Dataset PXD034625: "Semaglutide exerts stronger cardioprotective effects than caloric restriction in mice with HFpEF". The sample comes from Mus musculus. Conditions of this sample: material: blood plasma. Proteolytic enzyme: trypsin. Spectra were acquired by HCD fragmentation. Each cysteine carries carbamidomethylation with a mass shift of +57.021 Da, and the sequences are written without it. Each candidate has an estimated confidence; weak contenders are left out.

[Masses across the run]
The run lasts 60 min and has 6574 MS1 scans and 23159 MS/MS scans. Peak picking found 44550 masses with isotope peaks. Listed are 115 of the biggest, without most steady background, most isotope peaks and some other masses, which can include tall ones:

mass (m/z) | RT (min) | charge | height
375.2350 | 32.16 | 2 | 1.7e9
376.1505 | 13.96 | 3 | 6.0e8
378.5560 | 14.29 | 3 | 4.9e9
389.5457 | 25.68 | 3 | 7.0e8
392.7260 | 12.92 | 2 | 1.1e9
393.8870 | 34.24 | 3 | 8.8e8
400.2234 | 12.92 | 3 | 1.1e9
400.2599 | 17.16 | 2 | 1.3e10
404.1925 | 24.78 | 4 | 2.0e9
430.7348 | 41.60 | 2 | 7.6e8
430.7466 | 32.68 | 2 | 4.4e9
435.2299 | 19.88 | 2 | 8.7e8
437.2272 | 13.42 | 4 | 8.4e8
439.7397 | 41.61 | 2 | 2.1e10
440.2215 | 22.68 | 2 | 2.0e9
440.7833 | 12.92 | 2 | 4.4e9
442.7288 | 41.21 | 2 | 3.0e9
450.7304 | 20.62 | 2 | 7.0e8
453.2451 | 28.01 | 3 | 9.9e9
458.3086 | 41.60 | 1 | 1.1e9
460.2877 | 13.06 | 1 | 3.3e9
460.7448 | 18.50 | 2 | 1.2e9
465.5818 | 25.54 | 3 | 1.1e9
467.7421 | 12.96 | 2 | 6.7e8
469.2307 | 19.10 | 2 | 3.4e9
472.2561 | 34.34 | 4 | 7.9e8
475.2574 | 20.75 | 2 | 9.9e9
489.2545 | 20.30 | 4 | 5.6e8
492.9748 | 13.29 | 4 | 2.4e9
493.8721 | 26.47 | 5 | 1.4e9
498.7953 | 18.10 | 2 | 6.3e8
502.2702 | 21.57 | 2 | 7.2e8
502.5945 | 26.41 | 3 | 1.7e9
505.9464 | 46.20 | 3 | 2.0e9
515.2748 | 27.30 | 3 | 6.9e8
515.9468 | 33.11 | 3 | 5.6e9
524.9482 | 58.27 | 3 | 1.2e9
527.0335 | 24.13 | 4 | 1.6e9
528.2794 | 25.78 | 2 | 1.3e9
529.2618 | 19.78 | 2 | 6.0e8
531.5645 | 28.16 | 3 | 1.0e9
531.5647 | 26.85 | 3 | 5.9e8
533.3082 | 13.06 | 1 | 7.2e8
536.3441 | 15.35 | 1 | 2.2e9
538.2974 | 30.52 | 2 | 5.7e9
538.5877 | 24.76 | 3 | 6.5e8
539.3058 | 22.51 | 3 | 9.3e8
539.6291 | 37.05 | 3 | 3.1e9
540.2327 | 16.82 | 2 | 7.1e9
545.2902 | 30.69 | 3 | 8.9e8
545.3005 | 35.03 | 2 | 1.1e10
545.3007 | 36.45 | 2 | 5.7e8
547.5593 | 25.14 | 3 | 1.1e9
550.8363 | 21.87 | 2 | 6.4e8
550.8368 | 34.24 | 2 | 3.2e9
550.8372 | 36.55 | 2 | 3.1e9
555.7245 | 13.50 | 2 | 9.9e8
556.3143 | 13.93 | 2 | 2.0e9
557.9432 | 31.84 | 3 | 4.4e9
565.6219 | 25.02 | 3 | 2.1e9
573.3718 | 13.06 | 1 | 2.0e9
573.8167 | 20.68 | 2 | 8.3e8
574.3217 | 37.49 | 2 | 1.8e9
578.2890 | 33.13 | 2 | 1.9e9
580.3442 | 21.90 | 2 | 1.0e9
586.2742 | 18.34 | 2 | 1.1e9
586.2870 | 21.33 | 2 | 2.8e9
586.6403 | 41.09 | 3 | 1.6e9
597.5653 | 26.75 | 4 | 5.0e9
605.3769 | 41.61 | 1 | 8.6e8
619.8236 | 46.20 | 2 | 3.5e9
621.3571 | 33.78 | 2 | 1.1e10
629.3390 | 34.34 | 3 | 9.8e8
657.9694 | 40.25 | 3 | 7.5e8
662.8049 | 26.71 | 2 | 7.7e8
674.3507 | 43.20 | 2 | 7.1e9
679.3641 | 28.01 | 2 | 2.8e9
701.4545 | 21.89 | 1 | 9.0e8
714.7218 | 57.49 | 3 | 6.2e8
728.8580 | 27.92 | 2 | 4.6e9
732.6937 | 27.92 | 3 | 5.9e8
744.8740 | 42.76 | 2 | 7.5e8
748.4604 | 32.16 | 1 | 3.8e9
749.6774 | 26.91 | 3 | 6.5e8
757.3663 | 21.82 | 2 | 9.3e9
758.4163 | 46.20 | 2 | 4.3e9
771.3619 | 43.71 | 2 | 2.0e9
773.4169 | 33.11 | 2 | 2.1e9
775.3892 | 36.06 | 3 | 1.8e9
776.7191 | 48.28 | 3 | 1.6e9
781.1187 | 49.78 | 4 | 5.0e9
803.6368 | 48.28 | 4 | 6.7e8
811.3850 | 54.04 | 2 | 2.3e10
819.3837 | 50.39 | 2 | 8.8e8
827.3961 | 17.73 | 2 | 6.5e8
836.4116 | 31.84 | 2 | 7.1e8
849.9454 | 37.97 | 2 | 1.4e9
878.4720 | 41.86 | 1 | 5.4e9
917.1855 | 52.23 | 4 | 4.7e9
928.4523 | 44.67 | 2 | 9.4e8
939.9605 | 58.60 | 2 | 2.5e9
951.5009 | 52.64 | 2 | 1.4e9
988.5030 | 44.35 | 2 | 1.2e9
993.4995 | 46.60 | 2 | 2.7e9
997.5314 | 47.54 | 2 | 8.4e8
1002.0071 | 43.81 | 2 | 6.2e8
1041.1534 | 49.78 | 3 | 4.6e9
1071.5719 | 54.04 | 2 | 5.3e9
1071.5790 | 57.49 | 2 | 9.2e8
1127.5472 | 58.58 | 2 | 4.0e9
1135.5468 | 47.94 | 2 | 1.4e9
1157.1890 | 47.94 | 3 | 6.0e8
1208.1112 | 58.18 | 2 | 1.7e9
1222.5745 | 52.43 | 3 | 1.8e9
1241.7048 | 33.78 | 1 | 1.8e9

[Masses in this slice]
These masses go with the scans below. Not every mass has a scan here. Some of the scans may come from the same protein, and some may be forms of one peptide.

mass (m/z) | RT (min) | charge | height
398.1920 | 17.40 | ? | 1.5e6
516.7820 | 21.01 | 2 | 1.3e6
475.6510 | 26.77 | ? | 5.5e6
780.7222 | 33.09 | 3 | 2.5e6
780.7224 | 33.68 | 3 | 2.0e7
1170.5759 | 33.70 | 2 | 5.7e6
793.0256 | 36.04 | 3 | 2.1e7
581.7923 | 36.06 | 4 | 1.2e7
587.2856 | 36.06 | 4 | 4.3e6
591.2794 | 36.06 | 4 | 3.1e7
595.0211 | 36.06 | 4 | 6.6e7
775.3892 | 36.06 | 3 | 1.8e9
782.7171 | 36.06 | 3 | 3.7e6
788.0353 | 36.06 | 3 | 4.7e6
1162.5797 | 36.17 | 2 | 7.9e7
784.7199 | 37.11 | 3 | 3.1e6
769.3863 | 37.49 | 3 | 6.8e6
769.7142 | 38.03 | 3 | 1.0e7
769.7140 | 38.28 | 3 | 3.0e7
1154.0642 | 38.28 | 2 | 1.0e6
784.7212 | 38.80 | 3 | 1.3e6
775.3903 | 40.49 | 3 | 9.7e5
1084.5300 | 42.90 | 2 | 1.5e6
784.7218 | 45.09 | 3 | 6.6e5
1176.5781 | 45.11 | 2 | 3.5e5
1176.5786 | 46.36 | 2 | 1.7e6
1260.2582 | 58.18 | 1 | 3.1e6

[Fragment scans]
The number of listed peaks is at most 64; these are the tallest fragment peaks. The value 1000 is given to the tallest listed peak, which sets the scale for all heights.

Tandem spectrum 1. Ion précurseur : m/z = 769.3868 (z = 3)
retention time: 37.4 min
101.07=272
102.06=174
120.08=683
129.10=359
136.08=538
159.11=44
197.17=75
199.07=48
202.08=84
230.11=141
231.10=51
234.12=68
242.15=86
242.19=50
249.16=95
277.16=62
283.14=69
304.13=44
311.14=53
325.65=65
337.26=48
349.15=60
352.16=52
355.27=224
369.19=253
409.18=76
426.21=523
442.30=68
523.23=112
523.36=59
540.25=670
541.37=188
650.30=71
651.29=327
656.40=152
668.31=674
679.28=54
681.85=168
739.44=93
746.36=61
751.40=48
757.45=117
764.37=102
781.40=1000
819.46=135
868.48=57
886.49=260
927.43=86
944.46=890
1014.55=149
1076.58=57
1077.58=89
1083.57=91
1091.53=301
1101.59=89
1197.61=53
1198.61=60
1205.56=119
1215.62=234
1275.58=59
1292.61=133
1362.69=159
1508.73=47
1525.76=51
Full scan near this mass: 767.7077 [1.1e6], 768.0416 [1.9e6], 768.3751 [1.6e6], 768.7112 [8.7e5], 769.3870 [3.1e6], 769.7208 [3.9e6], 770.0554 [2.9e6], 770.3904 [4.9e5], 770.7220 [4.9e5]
Candidate peptides:
  KLISVDTEQSNFYLQNGPD[Dehydrated]R (very likely, 85%)
  something else (long shot, 15%)
Ions assigned:
369.19: y3
426.21: y4
540.25: y5
668.31: y6
781.40: y7
944.46: y8
1091.53: y9
1205.56: y10
1292.61: y11
242.19: b2
355.27: b3
442.30: b4
541.37: b5
656.40: b6
757.45: b7
886.49: b8
1014.55: b9
1101.59: b10
1215.62: b11
1362.69: b12
681.85: b12(2+)
1525.76: b13
352.16: y3-NH3
409.18: y4-NH3
523.23: y5-NH3
650.30: y6-H2O
651.29: y6-NH3
325.65: y6-H2O(2+)
764.37: y7-NH3
927.43: y8-NH3
1275.58: y11-NH3
337.26: b3-H2O
523.36: b5-H2O
739.44: b7-H2O
868.48: b8-H2O
1083.57: b10-H2O
1197.61: b11-H2O
1508.73: b13-NH3
202.08: internal SN
231.10: internal TE
242.15: internal LQ
249.16: internal YL-CO
277.16: internal YL
283.14: internal FY-CO
311.14: internal FY
349.15: internal SNF
101.07: imm(Q)
102.06: imm(E)
120.08: imm(F)
136.08: imm(Y)
1198.61: b11-H2O iso1

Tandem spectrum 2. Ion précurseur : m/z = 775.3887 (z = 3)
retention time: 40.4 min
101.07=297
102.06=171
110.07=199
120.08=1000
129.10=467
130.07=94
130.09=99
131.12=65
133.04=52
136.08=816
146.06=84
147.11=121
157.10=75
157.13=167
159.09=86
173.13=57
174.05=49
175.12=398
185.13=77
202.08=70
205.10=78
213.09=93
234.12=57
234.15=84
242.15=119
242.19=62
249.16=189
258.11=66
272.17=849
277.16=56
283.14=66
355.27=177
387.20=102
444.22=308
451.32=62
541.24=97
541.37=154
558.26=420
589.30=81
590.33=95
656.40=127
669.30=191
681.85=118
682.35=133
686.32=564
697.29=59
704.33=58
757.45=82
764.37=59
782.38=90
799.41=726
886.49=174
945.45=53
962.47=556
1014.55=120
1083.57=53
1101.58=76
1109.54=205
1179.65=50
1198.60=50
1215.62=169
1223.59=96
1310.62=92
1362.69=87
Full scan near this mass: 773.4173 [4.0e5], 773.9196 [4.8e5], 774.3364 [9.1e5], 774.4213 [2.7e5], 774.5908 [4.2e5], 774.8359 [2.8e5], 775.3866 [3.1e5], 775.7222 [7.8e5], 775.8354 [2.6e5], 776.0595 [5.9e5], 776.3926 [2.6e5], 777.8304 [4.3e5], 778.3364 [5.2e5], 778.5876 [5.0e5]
Against scan 1, this peptide measures about 18.01 Da heavier. Shared peaks include scan 1's b6, b7, b8, b9, b10, b11, b12 and b12(2+). Moved by the same mass: that scan's y3 to 387.20, y4 to 444.22, y5 to 558.26, y6 to 686.32, y7 to 799.41.
Candidate peptides:
  KLISVDTEQSNFYLQNGPDR (near certain, 99%)
Ions assigned:
175.12: y1
387.20: y3
444.22: y4
558.26: y5
686.32: y6
799.41: y7
962.47: y8
1109.54: y9
1223.59: y10
1310.62: y11
242.19: b2
355.27: b3
541.37: b5
656.40: b6
757.45: b7
886.49: b8
1014.55: b9
1101.58: b10
1215.62: b11
1362.69: b12
681.85: b12(2+)
541.24: y5-NH3
669.30: y6-NH3
782.38: y7-NH3
945.45: y8-NH3
1083.57: b10-H2O
1198.60: b11-NH3
202.08: internal SN
213.09: internal PD
242.15: internal LQ
249.16: internal YL-CO
258.11: internal EQ
277.16: internal YL
101.07: imm(Q)
102.06: imm(E)
120.08: imm(F)
136.08: imm(Y)
682.35: b12(2+) iso1

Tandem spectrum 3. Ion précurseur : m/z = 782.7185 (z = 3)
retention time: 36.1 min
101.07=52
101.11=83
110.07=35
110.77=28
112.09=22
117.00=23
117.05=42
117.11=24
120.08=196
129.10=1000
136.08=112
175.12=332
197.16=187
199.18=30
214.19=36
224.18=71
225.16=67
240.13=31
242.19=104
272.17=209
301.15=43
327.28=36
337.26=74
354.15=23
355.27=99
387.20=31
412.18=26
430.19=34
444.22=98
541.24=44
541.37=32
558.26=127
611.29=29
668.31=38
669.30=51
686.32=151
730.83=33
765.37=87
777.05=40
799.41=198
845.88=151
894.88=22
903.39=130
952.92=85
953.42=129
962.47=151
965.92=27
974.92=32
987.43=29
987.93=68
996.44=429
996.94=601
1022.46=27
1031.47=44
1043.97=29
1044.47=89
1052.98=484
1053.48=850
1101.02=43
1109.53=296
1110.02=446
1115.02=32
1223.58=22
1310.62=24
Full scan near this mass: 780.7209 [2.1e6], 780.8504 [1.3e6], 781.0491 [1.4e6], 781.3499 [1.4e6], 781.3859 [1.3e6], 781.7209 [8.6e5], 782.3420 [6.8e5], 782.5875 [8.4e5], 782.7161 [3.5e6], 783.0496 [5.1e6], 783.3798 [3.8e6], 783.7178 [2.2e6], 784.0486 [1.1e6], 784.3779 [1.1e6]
Against scan 2, the neutral mass is about 21.99 Da heavier. Shared peaks include that scan's y3, y4, y5, y6, y7, y8, y10 and y11.
Candidate peptides:
  KLISVDTEQSNFYLQNGPDR plus a sodium ion in place of a proton (+21.982 Da), site not determined (very likely, 90%)
Ions assigned:
175.12: y1
387.20: y3
444.22: y4
558.26: y5
686.32: y6
799.41: y7
962.47: y8
1223.58: y10
1310.62: y11
845.88: y14(2+)
903.39: y15(2+)
952.92: y16(2+)
996.44: y17(2+)
1052.98: y18(2+)
242.19: b2
355.27: b3
541.37: b5
541.24: y5-NH3
668.31: y6-H2O
669.30: y6-NH3
894.88: y15-NH3(2+)
987.43: y17-H2O(2+)
987.93: y17-NH3(2+)
1043.97: y18-H2O(2+)
1044.47: y18-NH3(2+)
1101.02: y19-NH3(2+)
224.18: b2-H2O
225.16: b2-NH3
337.26: b3-H2O
765.37: b13-H2O(2+)
101.11: a1
214.19: a2
327.28: a3
777.05: precursor-NH3(3+)
101.07: imm(Q)
112.09: imm(R-NH3)
120.08: imm(F)
136.08: imm(Y)
953.42: y16(2+) iso1
996.94: y17(2+) iso1
1053.48: y18(2+) iso1

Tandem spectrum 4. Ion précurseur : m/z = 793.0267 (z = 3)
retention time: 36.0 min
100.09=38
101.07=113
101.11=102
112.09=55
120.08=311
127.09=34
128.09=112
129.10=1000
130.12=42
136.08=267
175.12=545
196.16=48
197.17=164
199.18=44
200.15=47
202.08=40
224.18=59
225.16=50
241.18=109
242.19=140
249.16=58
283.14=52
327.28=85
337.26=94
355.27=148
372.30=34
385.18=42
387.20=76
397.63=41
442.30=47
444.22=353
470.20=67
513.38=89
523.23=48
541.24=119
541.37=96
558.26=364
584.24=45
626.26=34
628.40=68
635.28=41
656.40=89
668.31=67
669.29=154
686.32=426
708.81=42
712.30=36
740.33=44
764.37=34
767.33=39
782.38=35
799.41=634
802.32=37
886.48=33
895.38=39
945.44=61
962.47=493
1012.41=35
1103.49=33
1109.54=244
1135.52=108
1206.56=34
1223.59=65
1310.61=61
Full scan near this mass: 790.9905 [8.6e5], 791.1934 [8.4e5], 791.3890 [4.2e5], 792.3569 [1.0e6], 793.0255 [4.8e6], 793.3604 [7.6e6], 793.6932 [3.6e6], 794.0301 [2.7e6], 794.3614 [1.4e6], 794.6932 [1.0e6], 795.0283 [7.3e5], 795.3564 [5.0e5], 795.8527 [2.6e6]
Relative to scan 2, the neutral mass is about 52.91 Da heavier. Recurring here: scan 2's y4, y5, y6, y7, y8, y9, y10 and y11.
Candidate peptides:
  KLISVDTEQSNFYLQNGPDR and an iron(III) ion in place of three protons (+52.911 Da), position not fixed by the fragments (very likely, 90%)
Ions assigned:
175.12: y1
387.20: y3
444.22: y4
558.26: y5
686.32: y6
799.41: y7
962.47: y8
1109.54: y9
1223.59: y10
1310.61: y11
242.19: b2
355.27: b3
442.30: b4
541.37: b5
656.40: b6
541.24: y5-NH3
668.31: y6-H2O
669.29: y6-NH3
782.38: y7-NH3
945.44: y8-NH3
1206.56: y10-NH3
224.18: b2-H2O
225.16: b2-NH3
337.26: b3-H2O
626.26: b11-NH3(2+)
101.11: a1
327.28: a3
513.38: a5
628.40: a6
202.08: internal SN
101.07: imm(Q)
112.09: imm(R-NH3)
120.08: imm(F)
136.08: imm(Y)

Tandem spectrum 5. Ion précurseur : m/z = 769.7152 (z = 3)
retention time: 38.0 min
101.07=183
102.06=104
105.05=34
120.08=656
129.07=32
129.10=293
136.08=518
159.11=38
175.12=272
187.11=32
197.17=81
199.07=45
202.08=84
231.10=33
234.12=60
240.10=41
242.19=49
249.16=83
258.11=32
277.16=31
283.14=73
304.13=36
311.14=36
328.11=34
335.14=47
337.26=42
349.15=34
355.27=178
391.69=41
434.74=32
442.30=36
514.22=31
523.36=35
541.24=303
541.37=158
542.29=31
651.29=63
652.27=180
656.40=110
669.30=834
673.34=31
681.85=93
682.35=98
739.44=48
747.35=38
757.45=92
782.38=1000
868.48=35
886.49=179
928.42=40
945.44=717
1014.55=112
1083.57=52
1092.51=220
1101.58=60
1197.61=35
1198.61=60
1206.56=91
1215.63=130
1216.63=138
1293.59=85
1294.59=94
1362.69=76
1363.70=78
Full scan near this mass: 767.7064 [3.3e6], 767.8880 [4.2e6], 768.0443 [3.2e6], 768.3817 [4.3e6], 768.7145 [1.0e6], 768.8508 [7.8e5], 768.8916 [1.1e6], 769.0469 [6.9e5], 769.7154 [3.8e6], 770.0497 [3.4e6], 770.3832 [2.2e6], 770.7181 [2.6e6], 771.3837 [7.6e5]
Against scan 2, the neutral mass is about 17.02 Da lighter. The peaks in common include that scan's b7, b8, b9, b10, b11, b12, b12(2+) and y1. Moved by the same mass: that scan's y5 to 541.24, y6 to 669.30, y7 to 782.38, y8 to 945.44, y9 to 1092.51.
Candidate peptides:
  KLISVDTEQSNFYLQN[Ammonia-loss]GPDR (likely, 70%)
  something else (long shot, 30%)
Ions assigned:
175.12: y1
541.24: y5
669.30: y6
782.38: y7
391.69: y7(2+)
945.44: y8
1092.51: y9
1206.56: y10
1293.59: y11
242.19: b2
355.27: b3
442.30: b4
541.37: b5
656.40: b6
757.45: b7
886.49: b8
1014.55: b9
1101.58: b10
1215.63: b11
1362.69: b12
681.85: b12(2+)
651.29: y6-H2O
652.27: y6-NH3
928.42: y8-NH3
337.26: b3-H2O
523.36: b5-H2O
739.44: b7-H2O
868.48: b8-H2O
434.74: b8-H2O(2+)
1083.57: b10-H2O
542.29: b10-H2O(2+)
1197.61: b11-H2O
673.34: b12-NH3(2+)
159.11: internal SV-CO
187.11: internal SV
202.08: internal SN
231.10: internal TE
240.10: internal EQ-H2O
249.16: internal YL-CO
258.11: internal EQ
277.16: internal YL
283.14: internal FY-CO
311.14: internal FY
349.15: internal SNF
101.07: imm(Q)
102.06: imm(E)
120.08: imm(F)
136.08: imm(Y)
682.35: b12(2+) iso1
1216.63: b11 iso1
1294.59: y11 iso1
1363.70: b12 iso1

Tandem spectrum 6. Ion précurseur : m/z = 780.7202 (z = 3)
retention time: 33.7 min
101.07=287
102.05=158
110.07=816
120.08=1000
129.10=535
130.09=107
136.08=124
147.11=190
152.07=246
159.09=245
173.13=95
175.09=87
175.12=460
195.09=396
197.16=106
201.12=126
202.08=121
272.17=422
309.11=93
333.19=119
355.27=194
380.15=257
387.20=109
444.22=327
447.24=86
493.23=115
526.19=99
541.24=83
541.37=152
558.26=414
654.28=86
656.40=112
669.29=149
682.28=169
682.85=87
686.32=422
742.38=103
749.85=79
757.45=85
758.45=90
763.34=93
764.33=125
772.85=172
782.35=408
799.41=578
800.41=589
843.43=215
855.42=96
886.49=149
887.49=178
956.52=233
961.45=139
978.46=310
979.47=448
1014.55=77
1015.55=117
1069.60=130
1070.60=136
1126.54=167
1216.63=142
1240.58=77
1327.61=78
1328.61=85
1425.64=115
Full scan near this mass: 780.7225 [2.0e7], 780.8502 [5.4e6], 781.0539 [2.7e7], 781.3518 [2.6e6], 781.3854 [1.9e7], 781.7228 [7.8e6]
Candidate peptides: none found

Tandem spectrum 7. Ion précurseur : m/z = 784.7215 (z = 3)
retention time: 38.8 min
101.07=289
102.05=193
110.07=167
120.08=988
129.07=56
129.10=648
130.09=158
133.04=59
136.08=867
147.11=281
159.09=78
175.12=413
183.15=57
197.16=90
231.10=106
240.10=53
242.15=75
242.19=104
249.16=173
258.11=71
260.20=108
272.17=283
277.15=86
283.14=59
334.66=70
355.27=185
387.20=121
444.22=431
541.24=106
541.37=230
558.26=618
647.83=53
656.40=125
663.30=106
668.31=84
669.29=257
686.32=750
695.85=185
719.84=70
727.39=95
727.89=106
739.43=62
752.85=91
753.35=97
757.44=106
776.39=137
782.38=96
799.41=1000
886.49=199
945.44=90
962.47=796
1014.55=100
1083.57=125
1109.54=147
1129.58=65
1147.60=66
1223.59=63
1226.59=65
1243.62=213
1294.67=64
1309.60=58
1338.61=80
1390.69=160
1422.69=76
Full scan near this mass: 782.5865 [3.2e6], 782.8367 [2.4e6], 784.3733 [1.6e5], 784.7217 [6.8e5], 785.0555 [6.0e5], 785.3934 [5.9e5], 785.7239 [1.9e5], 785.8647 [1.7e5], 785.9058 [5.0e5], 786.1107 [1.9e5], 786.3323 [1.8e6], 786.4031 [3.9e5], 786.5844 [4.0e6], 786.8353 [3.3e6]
Compared with scan 2, this peptide measures about 28.00 Da heavier. Shared peaks include scan 2's y3, y4, y5, y6, y7, y8, y9 and y10. Moved by the same mass, divided by the ion's charge: scan 2's b10 to 1129.58, b11 to 1243.62, b12 to 1390.69, b12(2+) to 695.85, y11 to 1338.61.
Candidate peptides:
  KLISVDTEQS[Formyl]NFYLQNGPDR (very likely, 90%)
Ions assigned:
175.12: y1
387.20: y3
444.22: y4
558.26: y5
686.32: y6
799.41: y7
962.47: y8
1109.54: y9
1223.59: y10
1338.61: y11
242.19: b2
355.27: b3
541.37: b5
656.40: b6
757.44: b7
886.49: b8
1014.55: b9
1129.58: b10
1243.62: b11
1390.69: b12
695.85: b12(2+)
541.24: y5-NH3
668.31: y6-H2O
669.29: y6-NH3
334.66: y6-H2O(2+)
782.38: y7-NH3
945.44: y8-NH3
739.43: b7-H2O
1226.59: b11-NH3
231.10: internal TE
240.10: internal EQ-H2O
242.15: internal LQ
249.16: internal YL-CO
258.11: internal EQ
277.15: internal YL
101.07: imm(Q)
102.05: imm(E)
120.08: imm(F)
136.08: imm(Y)

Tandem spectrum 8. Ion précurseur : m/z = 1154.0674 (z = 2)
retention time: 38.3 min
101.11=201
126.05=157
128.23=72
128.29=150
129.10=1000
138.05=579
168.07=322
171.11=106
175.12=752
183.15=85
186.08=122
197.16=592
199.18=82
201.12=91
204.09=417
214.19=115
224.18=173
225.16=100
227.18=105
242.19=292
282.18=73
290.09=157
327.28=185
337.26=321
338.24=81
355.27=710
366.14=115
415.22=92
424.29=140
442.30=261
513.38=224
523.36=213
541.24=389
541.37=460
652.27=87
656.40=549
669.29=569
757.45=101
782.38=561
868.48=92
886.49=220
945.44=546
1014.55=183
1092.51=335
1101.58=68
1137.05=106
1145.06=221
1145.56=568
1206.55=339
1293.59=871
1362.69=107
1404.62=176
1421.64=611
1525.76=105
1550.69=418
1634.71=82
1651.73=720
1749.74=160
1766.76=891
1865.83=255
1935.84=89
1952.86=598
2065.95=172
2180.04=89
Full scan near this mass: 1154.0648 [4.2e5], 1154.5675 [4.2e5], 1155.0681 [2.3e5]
Relative to scan 2, this peptide measures about 17.02 Da lighter. Shared peaks include scan 2's b5, b6, b7, b8, b9, b10, b12 and y1. Moved by the same mass: that scan's y5 to 541.24, y6 to 669.29, y7 to 782.38, y8 to 945.44, y9 to 1092.51.
Candidate peptides:
  KLISVDTEQSNFYLQN[Ammonia-loss]GPDR (likely, 70%)
  something else (long shot, 30%)
Ions assigned:
175.12: y1
541.24: y5
669.29: y6
782.38: y7
945.44: y8
1092.51: y9
1206.55: y10
1293.59: y11
1421.64: y12
1550.69: y13
1651.73: y14
1766.76: y15
1865.83: y16
1952.86: y17
2065.95: y18
242.19: b2
355.27: b3
442.30: b4
541.37: b5
656.40: b6
757.45: b7
886.49: b8
1014.55: b9
1101.58: b10
1362.69: b12
1525.76: b13
652.27: y6-NH3
1404.62: y12-NH3
1634.71: y14-NH3
1749.74: y15-NH3
1935.84: y17-NH3
224.18: b2-H2O
225.16: b2-NH3
337.26: b3-H2O
338.24: b3-NH3
424.29: b4-H2O
523.36: b5-H2O
868.48: b8-H2O
101.11: a1
214.19: a2
327.28: a3
513.38: a5
1145.06: precursor-H2O(2+)
1145.56: precursor-NH3(2+)
199.18: internal LI-CO
201.12: internal IS
227.18: internal LI
415.22: internal ISVD

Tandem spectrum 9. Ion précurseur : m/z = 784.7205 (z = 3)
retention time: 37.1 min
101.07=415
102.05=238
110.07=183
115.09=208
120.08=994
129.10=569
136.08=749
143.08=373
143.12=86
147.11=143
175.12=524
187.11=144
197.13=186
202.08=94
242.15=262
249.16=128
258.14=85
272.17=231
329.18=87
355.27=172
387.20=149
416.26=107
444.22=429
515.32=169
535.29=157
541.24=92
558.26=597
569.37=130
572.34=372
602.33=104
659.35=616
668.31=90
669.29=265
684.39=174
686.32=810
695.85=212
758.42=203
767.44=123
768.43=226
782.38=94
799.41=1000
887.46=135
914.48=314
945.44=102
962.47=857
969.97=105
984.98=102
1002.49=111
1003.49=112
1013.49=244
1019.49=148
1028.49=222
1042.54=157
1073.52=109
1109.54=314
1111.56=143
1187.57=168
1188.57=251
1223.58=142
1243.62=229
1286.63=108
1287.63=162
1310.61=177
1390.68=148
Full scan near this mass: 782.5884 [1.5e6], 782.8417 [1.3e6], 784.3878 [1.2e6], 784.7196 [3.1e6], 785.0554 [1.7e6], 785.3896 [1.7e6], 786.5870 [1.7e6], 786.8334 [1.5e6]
The same precursor as scan 7, but 2 min earlier. A modification may sit on another residue here, which would move the fragments between the two sites. Recurring here: scan 7's y3, y4, y5, y6, y7, y8, y9 and y10.
Candidate peptides:
  KLIS[Formyl]VDTEQSNFYLQNGPDR (very likely, 85%)
  something else (long shot, 15%)
Ions assigned:
175.12: y1
387.20: y3
444.22: y4
558.26: y5
686.32: y6
799.41: y7
962.47: y8
1109.54: y9
1223.58: y10
1310.61: y11
355.27: b3
569.37: b5
684.39: b6
914.48: b8
1042.54: b9
1243.62: b11
1390.68: b12
695.85: b12(2+)
541.24: y5-NH3
668.31: y6-H2O
669.29: y6-NH3
782.38: y7-NH3
945.44: y8-NH3
767.44: b7-H2O
1111.56: b10-H2O
202.08: internal SN
242.15: internal LQ
101.07: imm(Q)
102.05: imm(E)
120.08: imm(F)
136.08: imm(Y)

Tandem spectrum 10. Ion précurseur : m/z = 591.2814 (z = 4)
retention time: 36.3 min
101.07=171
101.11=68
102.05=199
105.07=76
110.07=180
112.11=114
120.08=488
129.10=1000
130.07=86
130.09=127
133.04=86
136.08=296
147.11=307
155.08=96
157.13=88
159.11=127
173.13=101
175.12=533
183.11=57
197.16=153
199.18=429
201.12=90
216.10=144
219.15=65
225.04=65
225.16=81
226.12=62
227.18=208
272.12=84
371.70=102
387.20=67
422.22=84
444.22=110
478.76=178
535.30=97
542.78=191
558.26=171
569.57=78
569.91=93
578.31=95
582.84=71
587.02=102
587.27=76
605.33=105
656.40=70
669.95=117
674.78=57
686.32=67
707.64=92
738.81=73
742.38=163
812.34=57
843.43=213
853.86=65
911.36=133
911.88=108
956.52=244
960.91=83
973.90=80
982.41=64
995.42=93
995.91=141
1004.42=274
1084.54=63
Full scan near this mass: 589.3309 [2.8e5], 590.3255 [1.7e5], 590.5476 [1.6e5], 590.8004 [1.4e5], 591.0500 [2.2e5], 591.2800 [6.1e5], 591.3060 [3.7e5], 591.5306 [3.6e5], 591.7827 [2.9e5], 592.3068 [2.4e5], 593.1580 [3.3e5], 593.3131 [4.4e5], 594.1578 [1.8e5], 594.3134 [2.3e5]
Candidate peptides: none found

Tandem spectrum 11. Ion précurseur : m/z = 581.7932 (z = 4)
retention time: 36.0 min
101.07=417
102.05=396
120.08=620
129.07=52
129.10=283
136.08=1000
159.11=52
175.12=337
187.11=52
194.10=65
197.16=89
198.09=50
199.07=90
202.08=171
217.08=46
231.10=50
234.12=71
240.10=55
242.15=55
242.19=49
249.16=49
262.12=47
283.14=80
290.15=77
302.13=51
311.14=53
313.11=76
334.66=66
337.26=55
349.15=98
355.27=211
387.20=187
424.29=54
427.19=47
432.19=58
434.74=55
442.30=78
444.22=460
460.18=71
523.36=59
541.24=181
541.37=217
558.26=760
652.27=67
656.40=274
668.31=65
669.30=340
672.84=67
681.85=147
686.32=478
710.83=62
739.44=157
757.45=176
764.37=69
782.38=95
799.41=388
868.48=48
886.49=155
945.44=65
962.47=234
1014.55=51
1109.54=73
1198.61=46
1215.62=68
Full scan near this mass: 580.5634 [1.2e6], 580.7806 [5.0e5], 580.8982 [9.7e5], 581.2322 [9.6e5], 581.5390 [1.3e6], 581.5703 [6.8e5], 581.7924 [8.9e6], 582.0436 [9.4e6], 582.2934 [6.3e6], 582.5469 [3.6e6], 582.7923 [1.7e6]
Same neutral mass as scan 2, at another charge, but 4 min earlier. Recurring here: scan 2's y1, y3, y4, y5, y6, y7, y8 and y9.
Candidate peptides:
  KLISVDTEQSNFYLQNGPDR (near certain, 99%)
Ions assigned:
175.12: y1
290.15: y2
387.20: y3
194.10: y3(2+)
444.22: y4
558.26: y5
686.32: y6
799.41: y7
962.47: y8
1109.54: y9
242.19: b2
355.27: b3
442.30: b4
541.37: b5
656.40: b6
757.45: b7
886.49: b8
1014.55: b9
1215.62: b11
681.85: b12(2+)
427.19: y4-NH3
541.24: y5-NH3
668.31: y6-H2O
669.30: y6-NH3
334.66: y6-H2O(2+)
782.38: y7-NH3
945.44: y8-NH3
710.83: y12-H2O(2+)
337.26: b3-H2O
424.29: b4-H2O
523.36: b5-H2O
739.44: b7-H2O
868.48: b8-H2O
434.74: b8-H2O(2+)
1198.61: b11-NH3
672.84: b12-H2O(2+)
159.11: internal SV-CO
187.11: internal SV
199.07: internal DT-H2O
202.08: internal SN
217.08: internal DT
231.10: internal TE
234.12: internal NF-CO
242.15: internal LQ
262.12: internal NF
283.14: internal FY-CO
302.13: internal SVD
311.14: internal FY
349.15: internal SNF
101.07: imm(Q)
102.05: imm(E)
120.08: imm(F)
136.08: imm(Y)

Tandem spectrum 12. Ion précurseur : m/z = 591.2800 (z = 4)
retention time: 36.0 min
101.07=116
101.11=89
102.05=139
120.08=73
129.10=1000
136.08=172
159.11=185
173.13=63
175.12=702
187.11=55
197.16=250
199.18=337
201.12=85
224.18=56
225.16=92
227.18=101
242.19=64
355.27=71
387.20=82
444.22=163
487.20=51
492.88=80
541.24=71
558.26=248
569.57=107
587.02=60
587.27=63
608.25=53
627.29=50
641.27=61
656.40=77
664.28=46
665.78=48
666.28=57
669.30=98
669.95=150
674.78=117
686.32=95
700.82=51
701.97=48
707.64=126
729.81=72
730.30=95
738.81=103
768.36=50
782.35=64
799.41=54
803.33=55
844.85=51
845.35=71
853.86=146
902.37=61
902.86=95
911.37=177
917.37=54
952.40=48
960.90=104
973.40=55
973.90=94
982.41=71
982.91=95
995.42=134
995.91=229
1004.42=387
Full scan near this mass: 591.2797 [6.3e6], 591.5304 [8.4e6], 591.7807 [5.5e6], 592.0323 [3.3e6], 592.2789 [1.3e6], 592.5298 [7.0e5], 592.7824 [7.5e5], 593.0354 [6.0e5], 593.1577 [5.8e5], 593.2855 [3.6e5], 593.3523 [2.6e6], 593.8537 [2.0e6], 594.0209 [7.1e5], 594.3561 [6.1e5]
Candidate peptides: no reliable match

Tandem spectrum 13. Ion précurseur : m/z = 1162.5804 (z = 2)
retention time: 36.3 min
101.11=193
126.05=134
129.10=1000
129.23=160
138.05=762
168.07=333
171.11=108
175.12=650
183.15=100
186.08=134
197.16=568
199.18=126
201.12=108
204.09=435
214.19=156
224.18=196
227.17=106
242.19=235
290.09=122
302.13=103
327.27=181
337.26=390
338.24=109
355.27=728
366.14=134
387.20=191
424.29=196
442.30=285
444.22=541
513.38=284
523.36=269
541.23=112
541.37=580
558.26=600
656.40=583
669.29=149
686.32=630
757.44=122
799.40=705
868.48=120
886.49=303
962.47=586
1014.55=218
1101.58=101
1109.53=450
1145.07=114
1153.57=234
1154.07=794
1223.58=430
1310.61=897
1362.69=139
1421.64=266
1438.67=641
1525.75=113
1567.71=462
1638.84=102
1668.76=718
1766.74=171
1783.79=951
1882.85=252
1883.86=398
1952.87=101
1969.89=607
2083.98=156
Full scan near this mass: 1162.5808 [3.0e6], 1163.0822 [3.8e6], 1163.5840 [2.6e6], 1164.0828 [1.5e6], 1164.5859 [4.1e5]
Same neutral mass as scan 2, in a different charge state, but 4 min earlier. Shared peaks include that scan's y4, y5, y6, y7, y8, y9, y10 and y11.
Candidate peptides:
  KLISVDTEQSNFYLQNGPDR (near certain, 99%)
Ions assigned:
175.12: y1
387.20: y3
444.22: y4
558.26: y5
686.32: y6
799.40: y7
962.47: y8
1109.53: y9
1223.58: y10
1310.61: y11
1438.67: y12
1567.71: y13
1668.76: y14
1783.79: y15
1882.85: y16
1969.89: y17
242.19: b2
355.27: b3
442.30: b4
541.37: b5
656.40: b6
757.44: b7
886.49: b8
1014.55: b9
1101.58: b10
1362.69: b12
1525.75: b13
1638.84: b14
541.23: y5-NH3
669.29: y6-NH3
1421.64: y12-NH3
1952.87: y17-NH3
224.18: b2-H2O
337.26: b3-H2O
338.24: b3-NH3
424.29: b4-H2O
523.36: b5-H2O
868.48: b8-H2O
101.11: a1
214.19: a2
327.27: a3
513.38: a5
1153.57: precursor-H2O(2+)
1154.07: precursor-NH3(2+)
199.18: internal LI-CO
201.12: internal IS
227.17: internal LI
302.13: internal SVD
1883.86: y16 iso1

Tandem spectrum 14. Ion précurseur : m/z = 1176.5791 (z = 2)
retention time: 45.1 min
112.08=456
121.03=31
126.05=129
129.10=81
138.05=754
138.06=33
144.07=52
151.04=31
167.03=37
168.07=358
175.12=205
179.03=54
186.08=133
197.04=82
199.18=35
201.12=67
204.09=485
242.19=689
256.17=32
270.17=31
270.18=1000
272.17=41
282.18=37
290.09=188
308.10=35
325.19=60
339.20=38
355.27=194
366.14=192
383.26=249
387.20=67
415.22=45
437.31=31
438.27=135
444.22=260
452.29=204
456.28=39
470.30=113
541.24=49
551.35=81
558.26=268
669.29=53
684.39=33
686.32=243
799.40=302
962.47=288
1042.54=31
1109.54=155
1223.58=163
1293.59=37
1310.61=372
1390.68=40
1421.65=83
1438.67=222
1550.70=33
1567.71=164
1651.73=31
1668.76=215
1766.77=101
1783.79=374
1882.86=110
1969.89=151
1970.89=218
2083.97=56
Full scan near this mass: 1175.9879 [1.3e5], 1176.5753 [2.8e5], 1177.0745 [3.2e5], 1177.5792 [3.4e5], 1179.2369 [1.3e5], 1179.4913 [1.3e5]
Same neutral mass as scan 7, at another charge, but 6 min later. A modification may sit on another residue here, which would move the fragments between the two sites. Recurring here: that scan's y3, y4, y5, y6, y7, y8, y9 and y10.
Candidate peptides:
  K[Formyl]LISVDTEQSNFYLQNGPDR (very likely, 90%)
Ions assigned:
175.12: y1
387.20: y3
444.22: y4
558.26: y5
686.32: y6
799.40: y7
962.47: y8
1109.54: y9
1223.58: y10
1310.61: y11
1438.67: y12
1567.71: y13
1668.76: y14
1783.79: y15
1882.86: y16
1969.89: y17
270.18: b2
383.26: b3
470.30: b4
684.39: b6
1042.54: b9
1390.68: b12
541.24: y5-NH3
669.29: y6-NH3
1293.59: y11-NH3
1421.65: y12-NH3
1550.70: y13-NH3
1651.73: y14-NH3
1766.77: y15-NH3
452.29: b4-H2O
551.35: b5-H2O
129.10: a1
242.19: a2
355.27: a3
201.12: internal IS
415.22: internal ISVD
1970.89: y17 iso1

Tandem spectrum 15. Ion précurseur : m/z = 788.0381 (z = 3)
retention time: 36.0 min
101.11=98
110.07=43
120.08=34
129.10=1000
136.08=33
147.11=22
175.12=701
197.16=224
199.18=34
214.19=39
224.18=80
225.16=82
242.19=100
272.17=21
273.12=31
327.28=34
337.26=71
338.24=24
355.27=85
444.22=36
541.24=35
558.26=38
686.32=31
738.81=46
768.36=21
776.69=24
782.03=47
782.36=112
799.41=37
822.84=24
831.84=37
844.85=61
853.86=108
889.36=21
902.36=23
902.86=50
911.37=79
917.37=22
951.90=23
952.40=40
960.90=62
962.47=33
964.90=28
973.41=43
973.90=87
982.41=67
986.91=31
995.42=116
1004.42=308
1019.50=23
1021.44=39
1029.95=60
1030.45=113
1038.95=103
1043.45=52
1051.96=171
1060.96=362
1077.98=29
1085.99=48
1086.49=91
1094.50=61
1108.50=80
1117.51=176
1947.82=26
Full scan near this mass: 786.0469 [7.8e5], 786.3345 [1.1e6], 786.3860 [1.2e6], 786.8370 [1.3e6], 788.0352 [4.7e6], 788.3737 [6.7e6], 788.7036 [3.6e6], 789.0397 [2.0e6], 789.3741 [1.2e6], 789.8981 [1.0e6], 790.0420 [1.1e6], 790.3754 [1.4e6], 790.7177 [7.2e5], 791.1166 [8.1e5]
Against scan 13, this peptide measures about 37.95 Da heavier. Shared peaks include scan 13's b2, b3, y1, y4, y5, y6, y7 and y8.
Candidate peptides:
  KLISVDTEQSNFYLQNGPDR plus a calcium ion in place of two protons (+37.947 Da), site not determined (very likely, 90%)
Ions assigned:
175.12: y1
444.22: y4
558.26: y5
686.32: y6
799.41: y7
962.47: y8
853.86: y14(2+)
911.37: y15(2+)
960.90: y16(2+)
1004.42: y17(2+)
1060.96: y18(2+)
1117.51: y19(2+)
242.19: b2
355.27: b3
1094.50: b19(2+)
273.12: y2-NH3
541.24: y5-NH3
844.85: y14-H2O(2+)
902.36: y15-H2O(2+)
902.86: y15-NH3(2+)
951.90: y16-H2O(2+)
952.40: y16-NH3(2+)
995.42: y17-H2O(2+)
1051.96: y18-H2O(2+)
1108.50: y19-H2O(2+)
224.18: b2-H2O
225.16: b2-NH3
337.26: b3-H2O
338.24: b3-NH3
1085.99: b19-NH3(2+)
101.11: a1
214.19: a2
327.28: a3
782.03: precursor-H2O(3+)
120.08: imm(F)
136.08: imm(Y)
782.36: precursor-H2O(3+) iso1
1086.49: b19-NH3(2+) iso1

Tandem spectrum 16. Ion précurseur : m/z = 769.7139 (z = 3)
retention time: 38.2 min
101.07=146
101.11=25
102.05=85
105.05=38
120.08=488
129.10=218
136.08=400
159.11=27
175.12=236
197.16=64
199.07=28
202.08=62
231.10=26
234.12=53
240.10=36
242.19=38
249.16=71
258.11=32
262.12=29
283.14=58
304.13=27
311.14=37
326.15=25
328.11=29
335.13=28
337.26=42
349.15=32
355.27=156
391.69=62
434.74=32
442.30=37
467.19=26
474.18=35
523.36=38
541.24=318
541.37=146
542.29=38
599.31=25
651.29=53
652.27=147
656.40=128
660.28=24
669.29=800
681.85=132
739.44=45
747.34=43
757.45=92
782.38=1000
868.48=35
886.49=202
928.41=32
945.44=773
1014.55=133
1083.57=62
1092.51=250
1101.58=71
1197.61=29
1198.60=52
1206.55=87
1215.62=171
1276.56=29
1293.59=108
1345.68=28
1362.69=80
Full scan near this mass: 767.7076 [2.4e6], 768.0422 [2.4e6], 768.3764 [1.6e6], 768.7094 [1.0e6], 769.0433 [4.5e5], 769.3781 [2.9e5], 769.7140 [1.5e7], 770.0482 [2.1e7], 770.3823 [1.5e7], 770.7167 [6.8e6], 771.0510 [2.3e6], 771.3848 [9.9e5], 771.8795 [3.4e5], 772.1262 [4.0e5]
Compared with scan 11, the neutral mass is about 17.02 Da lighter. Recurring here: scan 11's b5, b6, b7, b8, b9, b11, b12(2+) and y1. Moved by the same mass: that scan's y5 to 541.24, y6 to 669.29, y7 to 782.38, y8 to 945.44, y9 to 1092.51.
Candidate peptides:
  KLISVDTEQSNFYLQN[Ammonia-loss]GPDR (likely, 70%)
  something else (long shot, 30%)
Ions assigned:
175.12: y1
541.24: y5
669.29: y6
782.38: y7
391.69: y7(2+)
945.44: y8
1092.51: y9
1206.55: y10
1293.59: y11
242.19: b2
355.27: b3
442.30: b4
541.37: b5
656.40: b6
757.45: b7
886.49: b8
1014.55: b9
1101.58: b10
1215.62: b11
1362.69: b12
681.85: b12(2+)
262.12: y5-H2O(2+)
651.29: y6-H2O
652.27: y6-NH3
326.15: y6-H2O(2+)
928.41: y8-NH3
1276.56: y11-NH3
337.26: b3-H2O
523.36: b5-H2O
739.44: b7-H2O
868.48: b8-H2O
434.74: b8-H2O(2+)
1083.57: b10-H2O
542.29: b10-H2O(2+)
1197.61: b11-H2O
1198.60: b11-NH3
599.31: b11-H2O(2+)
101.11: a1
202.08: internal SN
231.10: internal TE
240.10: internal EQ-H2O
258.11: internal EQ
283.14: internal FY-CO
311.14: internal FY
349.15: internal SNF
474.18: internal DTEQ
101.07: imm(Q)
102.05: imm(E)
120.08: imm(F)
136.08: imm(Y)

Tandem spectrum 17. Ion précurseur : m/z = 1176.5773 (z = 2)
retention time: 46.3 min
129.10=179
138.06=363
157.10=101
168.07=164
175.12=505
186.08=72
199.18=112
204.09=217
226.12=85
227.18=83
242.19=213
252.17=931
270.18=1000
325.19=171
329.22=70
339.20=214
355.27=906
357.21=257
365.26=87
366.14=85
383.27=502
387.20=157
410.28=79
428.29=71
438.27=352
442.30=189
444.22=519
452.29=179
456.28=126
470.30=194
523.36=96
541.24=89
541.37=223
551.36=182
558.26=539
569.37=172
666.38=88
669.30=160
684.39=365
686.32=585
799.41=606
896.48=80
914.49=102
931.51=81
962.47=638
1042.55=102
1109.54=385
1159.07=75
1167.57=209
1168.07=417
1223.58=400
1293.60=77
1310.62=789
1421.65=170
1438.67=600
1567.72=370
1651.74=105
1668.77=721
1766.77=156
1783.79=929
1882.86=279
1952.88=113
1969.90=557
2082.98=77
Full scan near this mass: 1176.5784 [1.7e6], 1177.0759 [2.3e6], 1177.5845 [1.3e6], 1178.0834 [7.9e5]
The same neutral mass as scan 9, in a different charge state, but 9 min later. A modification may sit on another residue here, which would move the fragments between the two sites. Shared peaks include that scan's y4, y5, y6, y7, y8, y9, y10 and y11.
Candidate peptides:
  [Formyl]-KLISVDTEQSNFYLQNGPDR (very likely, 90%)
Ions assigned:
175.12: y1
387.20: y3
444.22: y4
558.26: y5
686.32: y6
799.41: y7
962.47: y8
1109.54: y9
1223.58: y10
1310.62: y11
1438.67: y12
1567.72: y13
1668.77: y14
1783.79: y15
1882.86: y16
1969.90: y17
2082.98: y18
157.10: b1
270.18: b2
383.27: b3
470.30: b4
569.37: b5
684.39: b6
914.49: b8
1042.55: b9
541.24: y5-NH3
669.30: y6-NH3
1293.60: y11-NH3
1421.65: y12-NH3
1651.74: y14-NH3
1766.77: y15-NH3
1952.88: y17-NH3
252.17: b2-H2O
365.26: b3-H2O
452.29: b4-H2O
551.36: b5-H2O
666.38: b6-H2O
896.48: b8-H2O
129.10: a1
242.19: a2
355.27: a3
442.30: a4
541.37: a5
1167.57: precursor-H2O(2+)
1168.07: precursor-NH3(2+)
199.18: internal LI-CO
227.18: internal LI

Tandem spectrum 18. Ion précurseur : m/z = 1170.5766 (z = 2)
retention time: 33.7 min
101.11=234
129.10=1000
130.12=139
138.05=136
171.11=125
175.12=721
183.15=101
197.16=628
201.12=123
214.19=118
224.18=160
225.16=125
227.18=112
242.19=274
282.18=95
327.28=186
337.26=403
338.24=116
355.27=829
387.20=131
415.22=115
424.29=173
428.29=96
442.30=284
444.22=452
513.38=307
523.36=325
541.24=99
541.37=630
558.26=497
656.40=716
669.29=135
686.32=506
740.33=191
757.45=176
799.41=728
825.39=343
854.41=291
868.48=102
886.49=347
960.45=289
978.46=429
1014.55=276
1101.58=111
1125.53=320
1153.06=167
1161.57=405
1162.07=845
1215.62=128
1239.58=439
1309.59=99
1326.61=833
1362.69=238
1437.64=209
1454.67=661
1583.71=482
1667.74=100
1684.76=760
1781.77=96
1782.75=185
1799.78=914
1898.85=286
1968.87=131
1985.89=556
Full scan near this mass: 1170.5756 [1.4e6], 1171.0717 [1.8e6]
Candidate peptides: no reliable match

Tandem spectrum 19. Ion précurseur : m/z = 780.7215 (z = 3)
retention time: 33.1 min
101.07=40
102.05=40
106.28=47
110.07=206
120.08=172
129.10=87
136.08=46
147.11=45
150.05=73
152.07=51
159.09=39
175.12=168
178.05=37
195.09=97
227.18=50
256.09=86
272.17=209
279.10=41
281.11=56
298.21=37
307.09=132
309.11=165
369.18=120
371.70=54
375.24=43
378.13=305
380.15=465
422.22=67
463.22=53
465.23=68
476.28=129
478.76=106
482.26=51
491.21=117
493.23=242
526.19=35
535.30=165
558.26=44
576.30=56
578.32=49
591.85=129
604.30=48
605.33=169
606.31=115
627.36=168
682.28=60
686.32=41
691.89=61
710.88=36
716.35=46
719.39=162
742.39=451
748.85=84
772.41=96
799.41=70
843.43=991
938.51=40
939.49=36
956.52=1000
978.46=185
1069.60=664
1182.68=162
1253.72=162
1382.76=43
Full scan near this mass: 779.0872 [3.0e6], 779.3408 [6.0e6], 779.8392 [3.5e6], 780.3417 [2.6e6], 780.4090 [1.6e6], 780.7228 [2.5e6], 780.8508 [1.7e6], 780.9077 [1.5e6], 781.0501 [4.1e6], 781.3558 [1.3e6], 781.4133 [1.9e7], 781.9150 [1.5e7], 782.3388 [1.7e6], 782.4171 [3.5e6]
Candidate peptides: none found

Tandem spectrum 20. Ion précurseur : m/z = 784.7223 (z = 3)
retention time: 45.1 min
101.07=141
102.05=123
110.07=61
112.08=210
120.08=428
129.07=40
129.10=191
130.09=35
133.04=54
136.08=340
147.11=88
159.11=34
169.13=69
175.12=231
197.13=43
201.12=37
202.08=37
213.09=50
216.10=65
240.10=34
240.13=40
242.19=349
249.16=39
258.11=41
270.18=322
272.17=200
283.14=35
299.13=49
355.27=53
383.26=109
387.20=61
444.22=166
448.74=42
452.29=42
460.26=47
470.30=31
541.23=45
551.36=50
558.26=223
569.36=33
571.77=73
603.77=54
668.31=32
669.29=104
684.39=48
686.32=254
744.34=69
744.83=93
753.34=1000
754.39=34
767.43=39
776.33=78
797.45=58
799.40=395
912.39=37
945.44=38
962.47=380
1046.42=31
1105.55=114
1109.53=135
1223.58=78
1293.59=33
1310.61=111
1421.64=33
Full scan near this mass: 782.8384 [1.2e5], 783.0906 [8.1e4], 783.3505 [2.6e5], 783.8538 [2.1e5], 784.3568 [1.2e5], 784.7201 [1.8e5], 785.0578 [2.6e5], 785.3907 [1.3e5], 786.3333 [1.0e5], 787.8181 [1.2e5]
Candidate peptides:
  K[Formyl]LISVDTEQSNFYLQNGPDR (toss-up, 40%)
  KLIS[Formyl]VDTEQSNFYLQNGPDR (long shot, 30%)
  [Formyl]-KLISVDTEQSNFYLQNGPDR (long shot, 15%)
  something else (long shot, 15%)
Localization is not certain.
Ions assigned, assuming the first:
175.12: y1
387.20: y3
444.22: y4
558.26: y5
686.32: y6
799.40: y7
962.47: y8
1109.53: y9
1223.58: y10
1310.61: y11
270.18: b2
383.26: b3
470.30: b4
569.36: b5
684.39: b6
541.23: y5-NH3
668.31: y6-H2O
669.29: y6-NH3
945.44: y8-NH3
1293.59: y11-NH3
1421.64: y12-NH3
452.29: b4-H2O
551.36: b5-H2O
767.43: b7-H2O
448.74: b8-H2O(2+)
129.10: a1
242.19: a2
355.27: a3
201.12: internal IS
202.08: internal SN
213.09: internal PD
216.10: internal QS
240.10: internal EQ-H2O
258.11: internal EQ
101.07: imm(Q)
102.05: imm(E)
120.08: imm(F)
136.08: imm(Y)

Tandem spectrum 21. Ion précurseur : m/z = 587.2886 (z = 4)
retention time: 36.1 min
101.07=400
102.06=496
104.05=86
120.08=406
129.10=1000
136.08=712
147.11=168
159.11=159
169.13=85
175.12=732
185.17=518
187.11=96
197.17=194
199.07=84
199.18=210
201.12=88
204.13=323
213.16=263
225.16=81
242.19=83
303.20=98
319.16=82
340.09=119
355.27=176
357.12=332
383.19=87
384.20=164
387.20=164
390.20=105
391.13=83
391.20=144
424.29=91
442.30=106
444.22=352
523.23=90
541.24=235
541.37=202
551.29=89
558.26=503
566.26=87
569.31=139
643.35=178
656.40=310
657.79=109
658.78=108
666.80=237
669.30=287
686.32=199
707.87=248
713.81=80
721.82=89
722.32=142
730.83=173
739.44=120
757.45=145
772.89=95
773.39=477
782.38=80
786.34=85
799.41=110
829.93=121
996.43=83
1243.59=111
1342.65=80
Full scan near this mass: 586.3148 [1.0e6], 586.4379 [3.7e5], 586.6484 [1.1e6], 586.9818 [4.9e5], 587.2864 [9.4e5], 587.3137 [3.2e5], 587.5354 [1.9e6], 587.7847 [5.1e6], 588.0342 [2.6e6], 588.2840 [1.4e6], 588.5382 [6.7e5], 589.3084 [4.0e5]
The same neutral mass and time as scan 3, whose b3, b5, y3, y4, y5, y6, y7 and y17(2+) are here too. So it is probably the same peptide, although on its own this scan gives no match.
Candidate peptides: no reliable match

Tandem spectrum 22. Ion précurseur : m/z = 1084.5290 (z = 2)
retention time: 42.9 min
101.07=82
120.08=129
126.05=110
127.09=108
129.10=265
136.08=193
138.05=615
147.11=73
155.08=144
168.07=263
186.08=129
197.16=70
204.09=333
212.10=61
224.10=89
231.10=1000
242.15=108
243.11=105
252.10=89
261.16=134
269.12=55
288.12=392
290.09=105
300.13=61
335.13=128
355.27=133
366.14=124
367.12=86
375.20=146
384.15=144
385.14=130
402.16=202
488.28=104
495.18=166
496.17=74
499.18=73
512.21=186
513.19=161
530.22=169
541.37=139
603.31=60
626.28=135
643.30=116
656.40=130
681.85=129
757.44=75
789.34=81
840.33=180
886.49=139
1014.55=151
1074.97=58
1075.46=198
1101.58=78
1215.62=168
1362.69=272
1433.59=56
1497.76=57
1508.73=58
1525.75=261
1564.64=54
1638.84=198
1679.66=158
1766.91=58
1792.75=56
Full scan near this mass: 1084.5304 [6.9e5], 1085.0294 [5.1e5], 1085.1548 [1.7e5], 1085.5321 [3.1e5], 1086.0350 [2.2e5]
Against scan 11, the neutral mass is about 156.10 Da lighter. Recurring here: that scan's b3, b5, b6, b7, b8, b9, b11 and b12(2+). Moved by the same mass: that scan's y3 to 231.10 (y2 here), y4 to 288.12 (y3 here), y5 to 402.16 (y4 here), y6 to 530.22 (y5 here), y7 to 643.30 (y6 here).
Candidate peptides:
  KLISVDTEQSNFYLQNGPD (near certain, 99%)
Ions assigned:
231.10: y2
288.12: y3
402.16: y4
530.22: y5
643.30: y6
355.27: b3
541.37: b5
656.40: b6
757.44: b7
886.49: b8
1014.55: b9
1101.58: b10
1215.62: b11
1362.69: b12
681.85: b12(2+)
1525.75: b13
1638.84: b14
1766.91: b15
384.15: y4-H2O
385.14: y4-NH3
512.21: y5-H2O
513.19: y5-NH3
626.28: y6-NH3
789.34: y7-NH3
1508.73: b13-NH3
1497.76: a13
127.09: internal GP-CO
155.08: internal GP
242.15: internal LQ
243.11: internal QN
269.12: internal NGP
300.13: internal QNG
101.07: imm(Q)
120.08: imm(F)
136.08: imm(Y)

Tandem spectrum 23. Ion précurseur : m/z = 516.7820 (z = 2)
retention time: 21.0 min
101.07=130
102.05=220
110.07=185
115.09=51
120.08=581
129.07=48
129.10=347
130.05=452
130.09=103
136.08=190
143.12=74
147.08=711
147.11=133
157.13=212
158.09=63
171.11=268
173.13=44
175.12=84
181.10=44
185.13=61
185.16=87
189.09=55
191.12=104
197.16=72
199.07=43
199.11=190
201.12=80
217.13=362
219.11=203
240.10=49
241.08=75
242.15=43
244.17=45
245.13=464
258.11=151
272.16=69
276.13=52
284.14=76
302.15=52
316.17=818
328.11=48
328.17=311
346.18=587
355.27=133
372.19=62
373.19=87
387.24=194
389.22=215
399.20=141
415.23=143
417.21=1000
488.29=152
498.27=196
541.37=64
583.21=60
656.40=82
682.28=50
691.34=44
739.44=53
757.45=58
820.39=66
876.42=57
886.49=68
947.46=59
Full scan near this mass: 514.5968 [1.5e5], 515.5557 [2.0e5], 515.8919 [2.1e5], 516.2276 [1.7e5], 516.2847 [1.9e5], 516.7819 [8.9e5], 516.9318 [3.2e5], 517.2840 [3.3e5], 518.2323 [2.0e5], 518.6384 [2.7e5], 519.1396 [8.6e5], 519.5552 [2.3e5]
Against scan 22, the neutral mass is about 1135.49 Da lighter. The peaks in common include that scan's b3, b5, b6, b7 and b8.
Candidate peptides:
  KLISVDTEQ (near certain, 99%)
Ions assigned:
147.08: y1
355.27: b3
541.37: b5
656.40: b6
757.45: b7
886.49: b8
129.07: y1-H2O
130.05: y1-NH3
258.11: y2-H2O
739.44: b7-H2O
101.07: imm(Q)
102.05: imm(E)

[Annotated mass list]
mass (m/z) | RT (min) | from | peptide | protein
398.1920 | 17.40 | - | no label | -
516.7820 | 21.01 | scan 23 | KLISVDTEQ | Cp
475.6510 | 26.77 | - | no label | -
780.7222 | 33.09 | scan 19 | no label | -
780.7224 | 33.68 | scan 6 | no label | -
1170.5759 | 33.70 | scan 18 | no label | -
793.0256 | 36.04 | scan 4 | KLISVDTEQSNFYLQNGPDR plus an iron(III) ion in place of three protons (+52.911 Da), site not determined | Cp
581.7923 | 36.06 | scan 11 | KLISVDTEQSNFYLQNGPDR | Cp
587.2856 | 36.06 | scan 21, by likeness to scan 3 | KLISVDTEQSNFYLQNGPDR and a sodium ion in place of a proton (+21.982 Da), position not fixed by the fragments | Cp
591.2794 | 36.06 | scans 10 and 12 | no label | -
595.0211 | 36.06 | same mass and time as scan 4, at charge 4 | KLISVDTEQSNFYLQNGPDR + an iron(III) ion in place of three protons (+52.911 Da) (site open) | Cp
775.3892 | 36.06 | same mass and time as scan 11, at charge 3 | KLISVDTEQSNFYLQNGPDR | Cp
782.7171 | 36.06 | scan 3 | KLISVDTEQSNFYLQNGPDR and a sodium ion in place of a proton (+21.982 Da), position not fixed by the fragments | Cp
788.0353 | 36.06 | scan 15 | KLISVDTEQSNFYLQNGPDR plus a calcium ion in place of two protons (+37.947 Da), site not determined | Cp
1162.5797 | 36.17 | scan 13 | KLISVDTEQSNFYLQNGPDR | Cp
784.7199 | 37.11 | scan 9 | KLIS[Formyl]VDTEQSNFYLQNGPDR | Cp
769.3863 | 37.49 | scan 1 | KLISVDTEQSNFYLQNGPD[Dehydrated]R | Cp
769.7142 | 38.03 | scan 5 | KLISVDTEQSNFYLQN[Ammonia-loss]GPDR (uncertain) | Cp, if the peptide is right
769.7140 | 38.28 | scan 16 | KLISVDTEQSNFYLQN[Ammonia-loss]GPDR (uncertain) | Cp, if the peptide is right
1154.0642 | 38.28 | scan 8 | KLISVDTEQSNFYLQN[Ammonia-loss]GPDR (uncertain) | Cp, if the peptide is right
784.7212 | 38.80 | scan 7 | KLISVDTEQS[Formyl]NFYLQNGPDR | Cp
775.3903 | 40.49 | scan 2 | KLISVDTEQSNFYLQNGPDR | Cp
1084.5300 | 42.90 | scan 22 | KLISVDTEQSNFYLQNGPD | Cp
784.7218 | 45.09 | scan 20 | K[Formyl]LISVDTEQSNFYLQNGPDR (site uncertain) | Cp
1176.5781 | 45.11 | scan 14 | K[Formyl]LISVDTEQSNFYLQNGPDR | Cp
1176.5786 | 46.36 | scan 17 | [Formyl]-KLISVDTEQSNFYLQNGPDR | Cp
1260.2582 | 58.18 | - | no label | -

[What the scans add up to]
- Scans 1, 2, 3, 4, 7, 9, 11, 13, 14, 15, 17, 20, 22 and 23: 3 peptides of Ceruloplasmin (Cp, Q61147). These scans cover residues 43-62 of its 1061 residues. Scans 5, 8 and 16 may belong here too.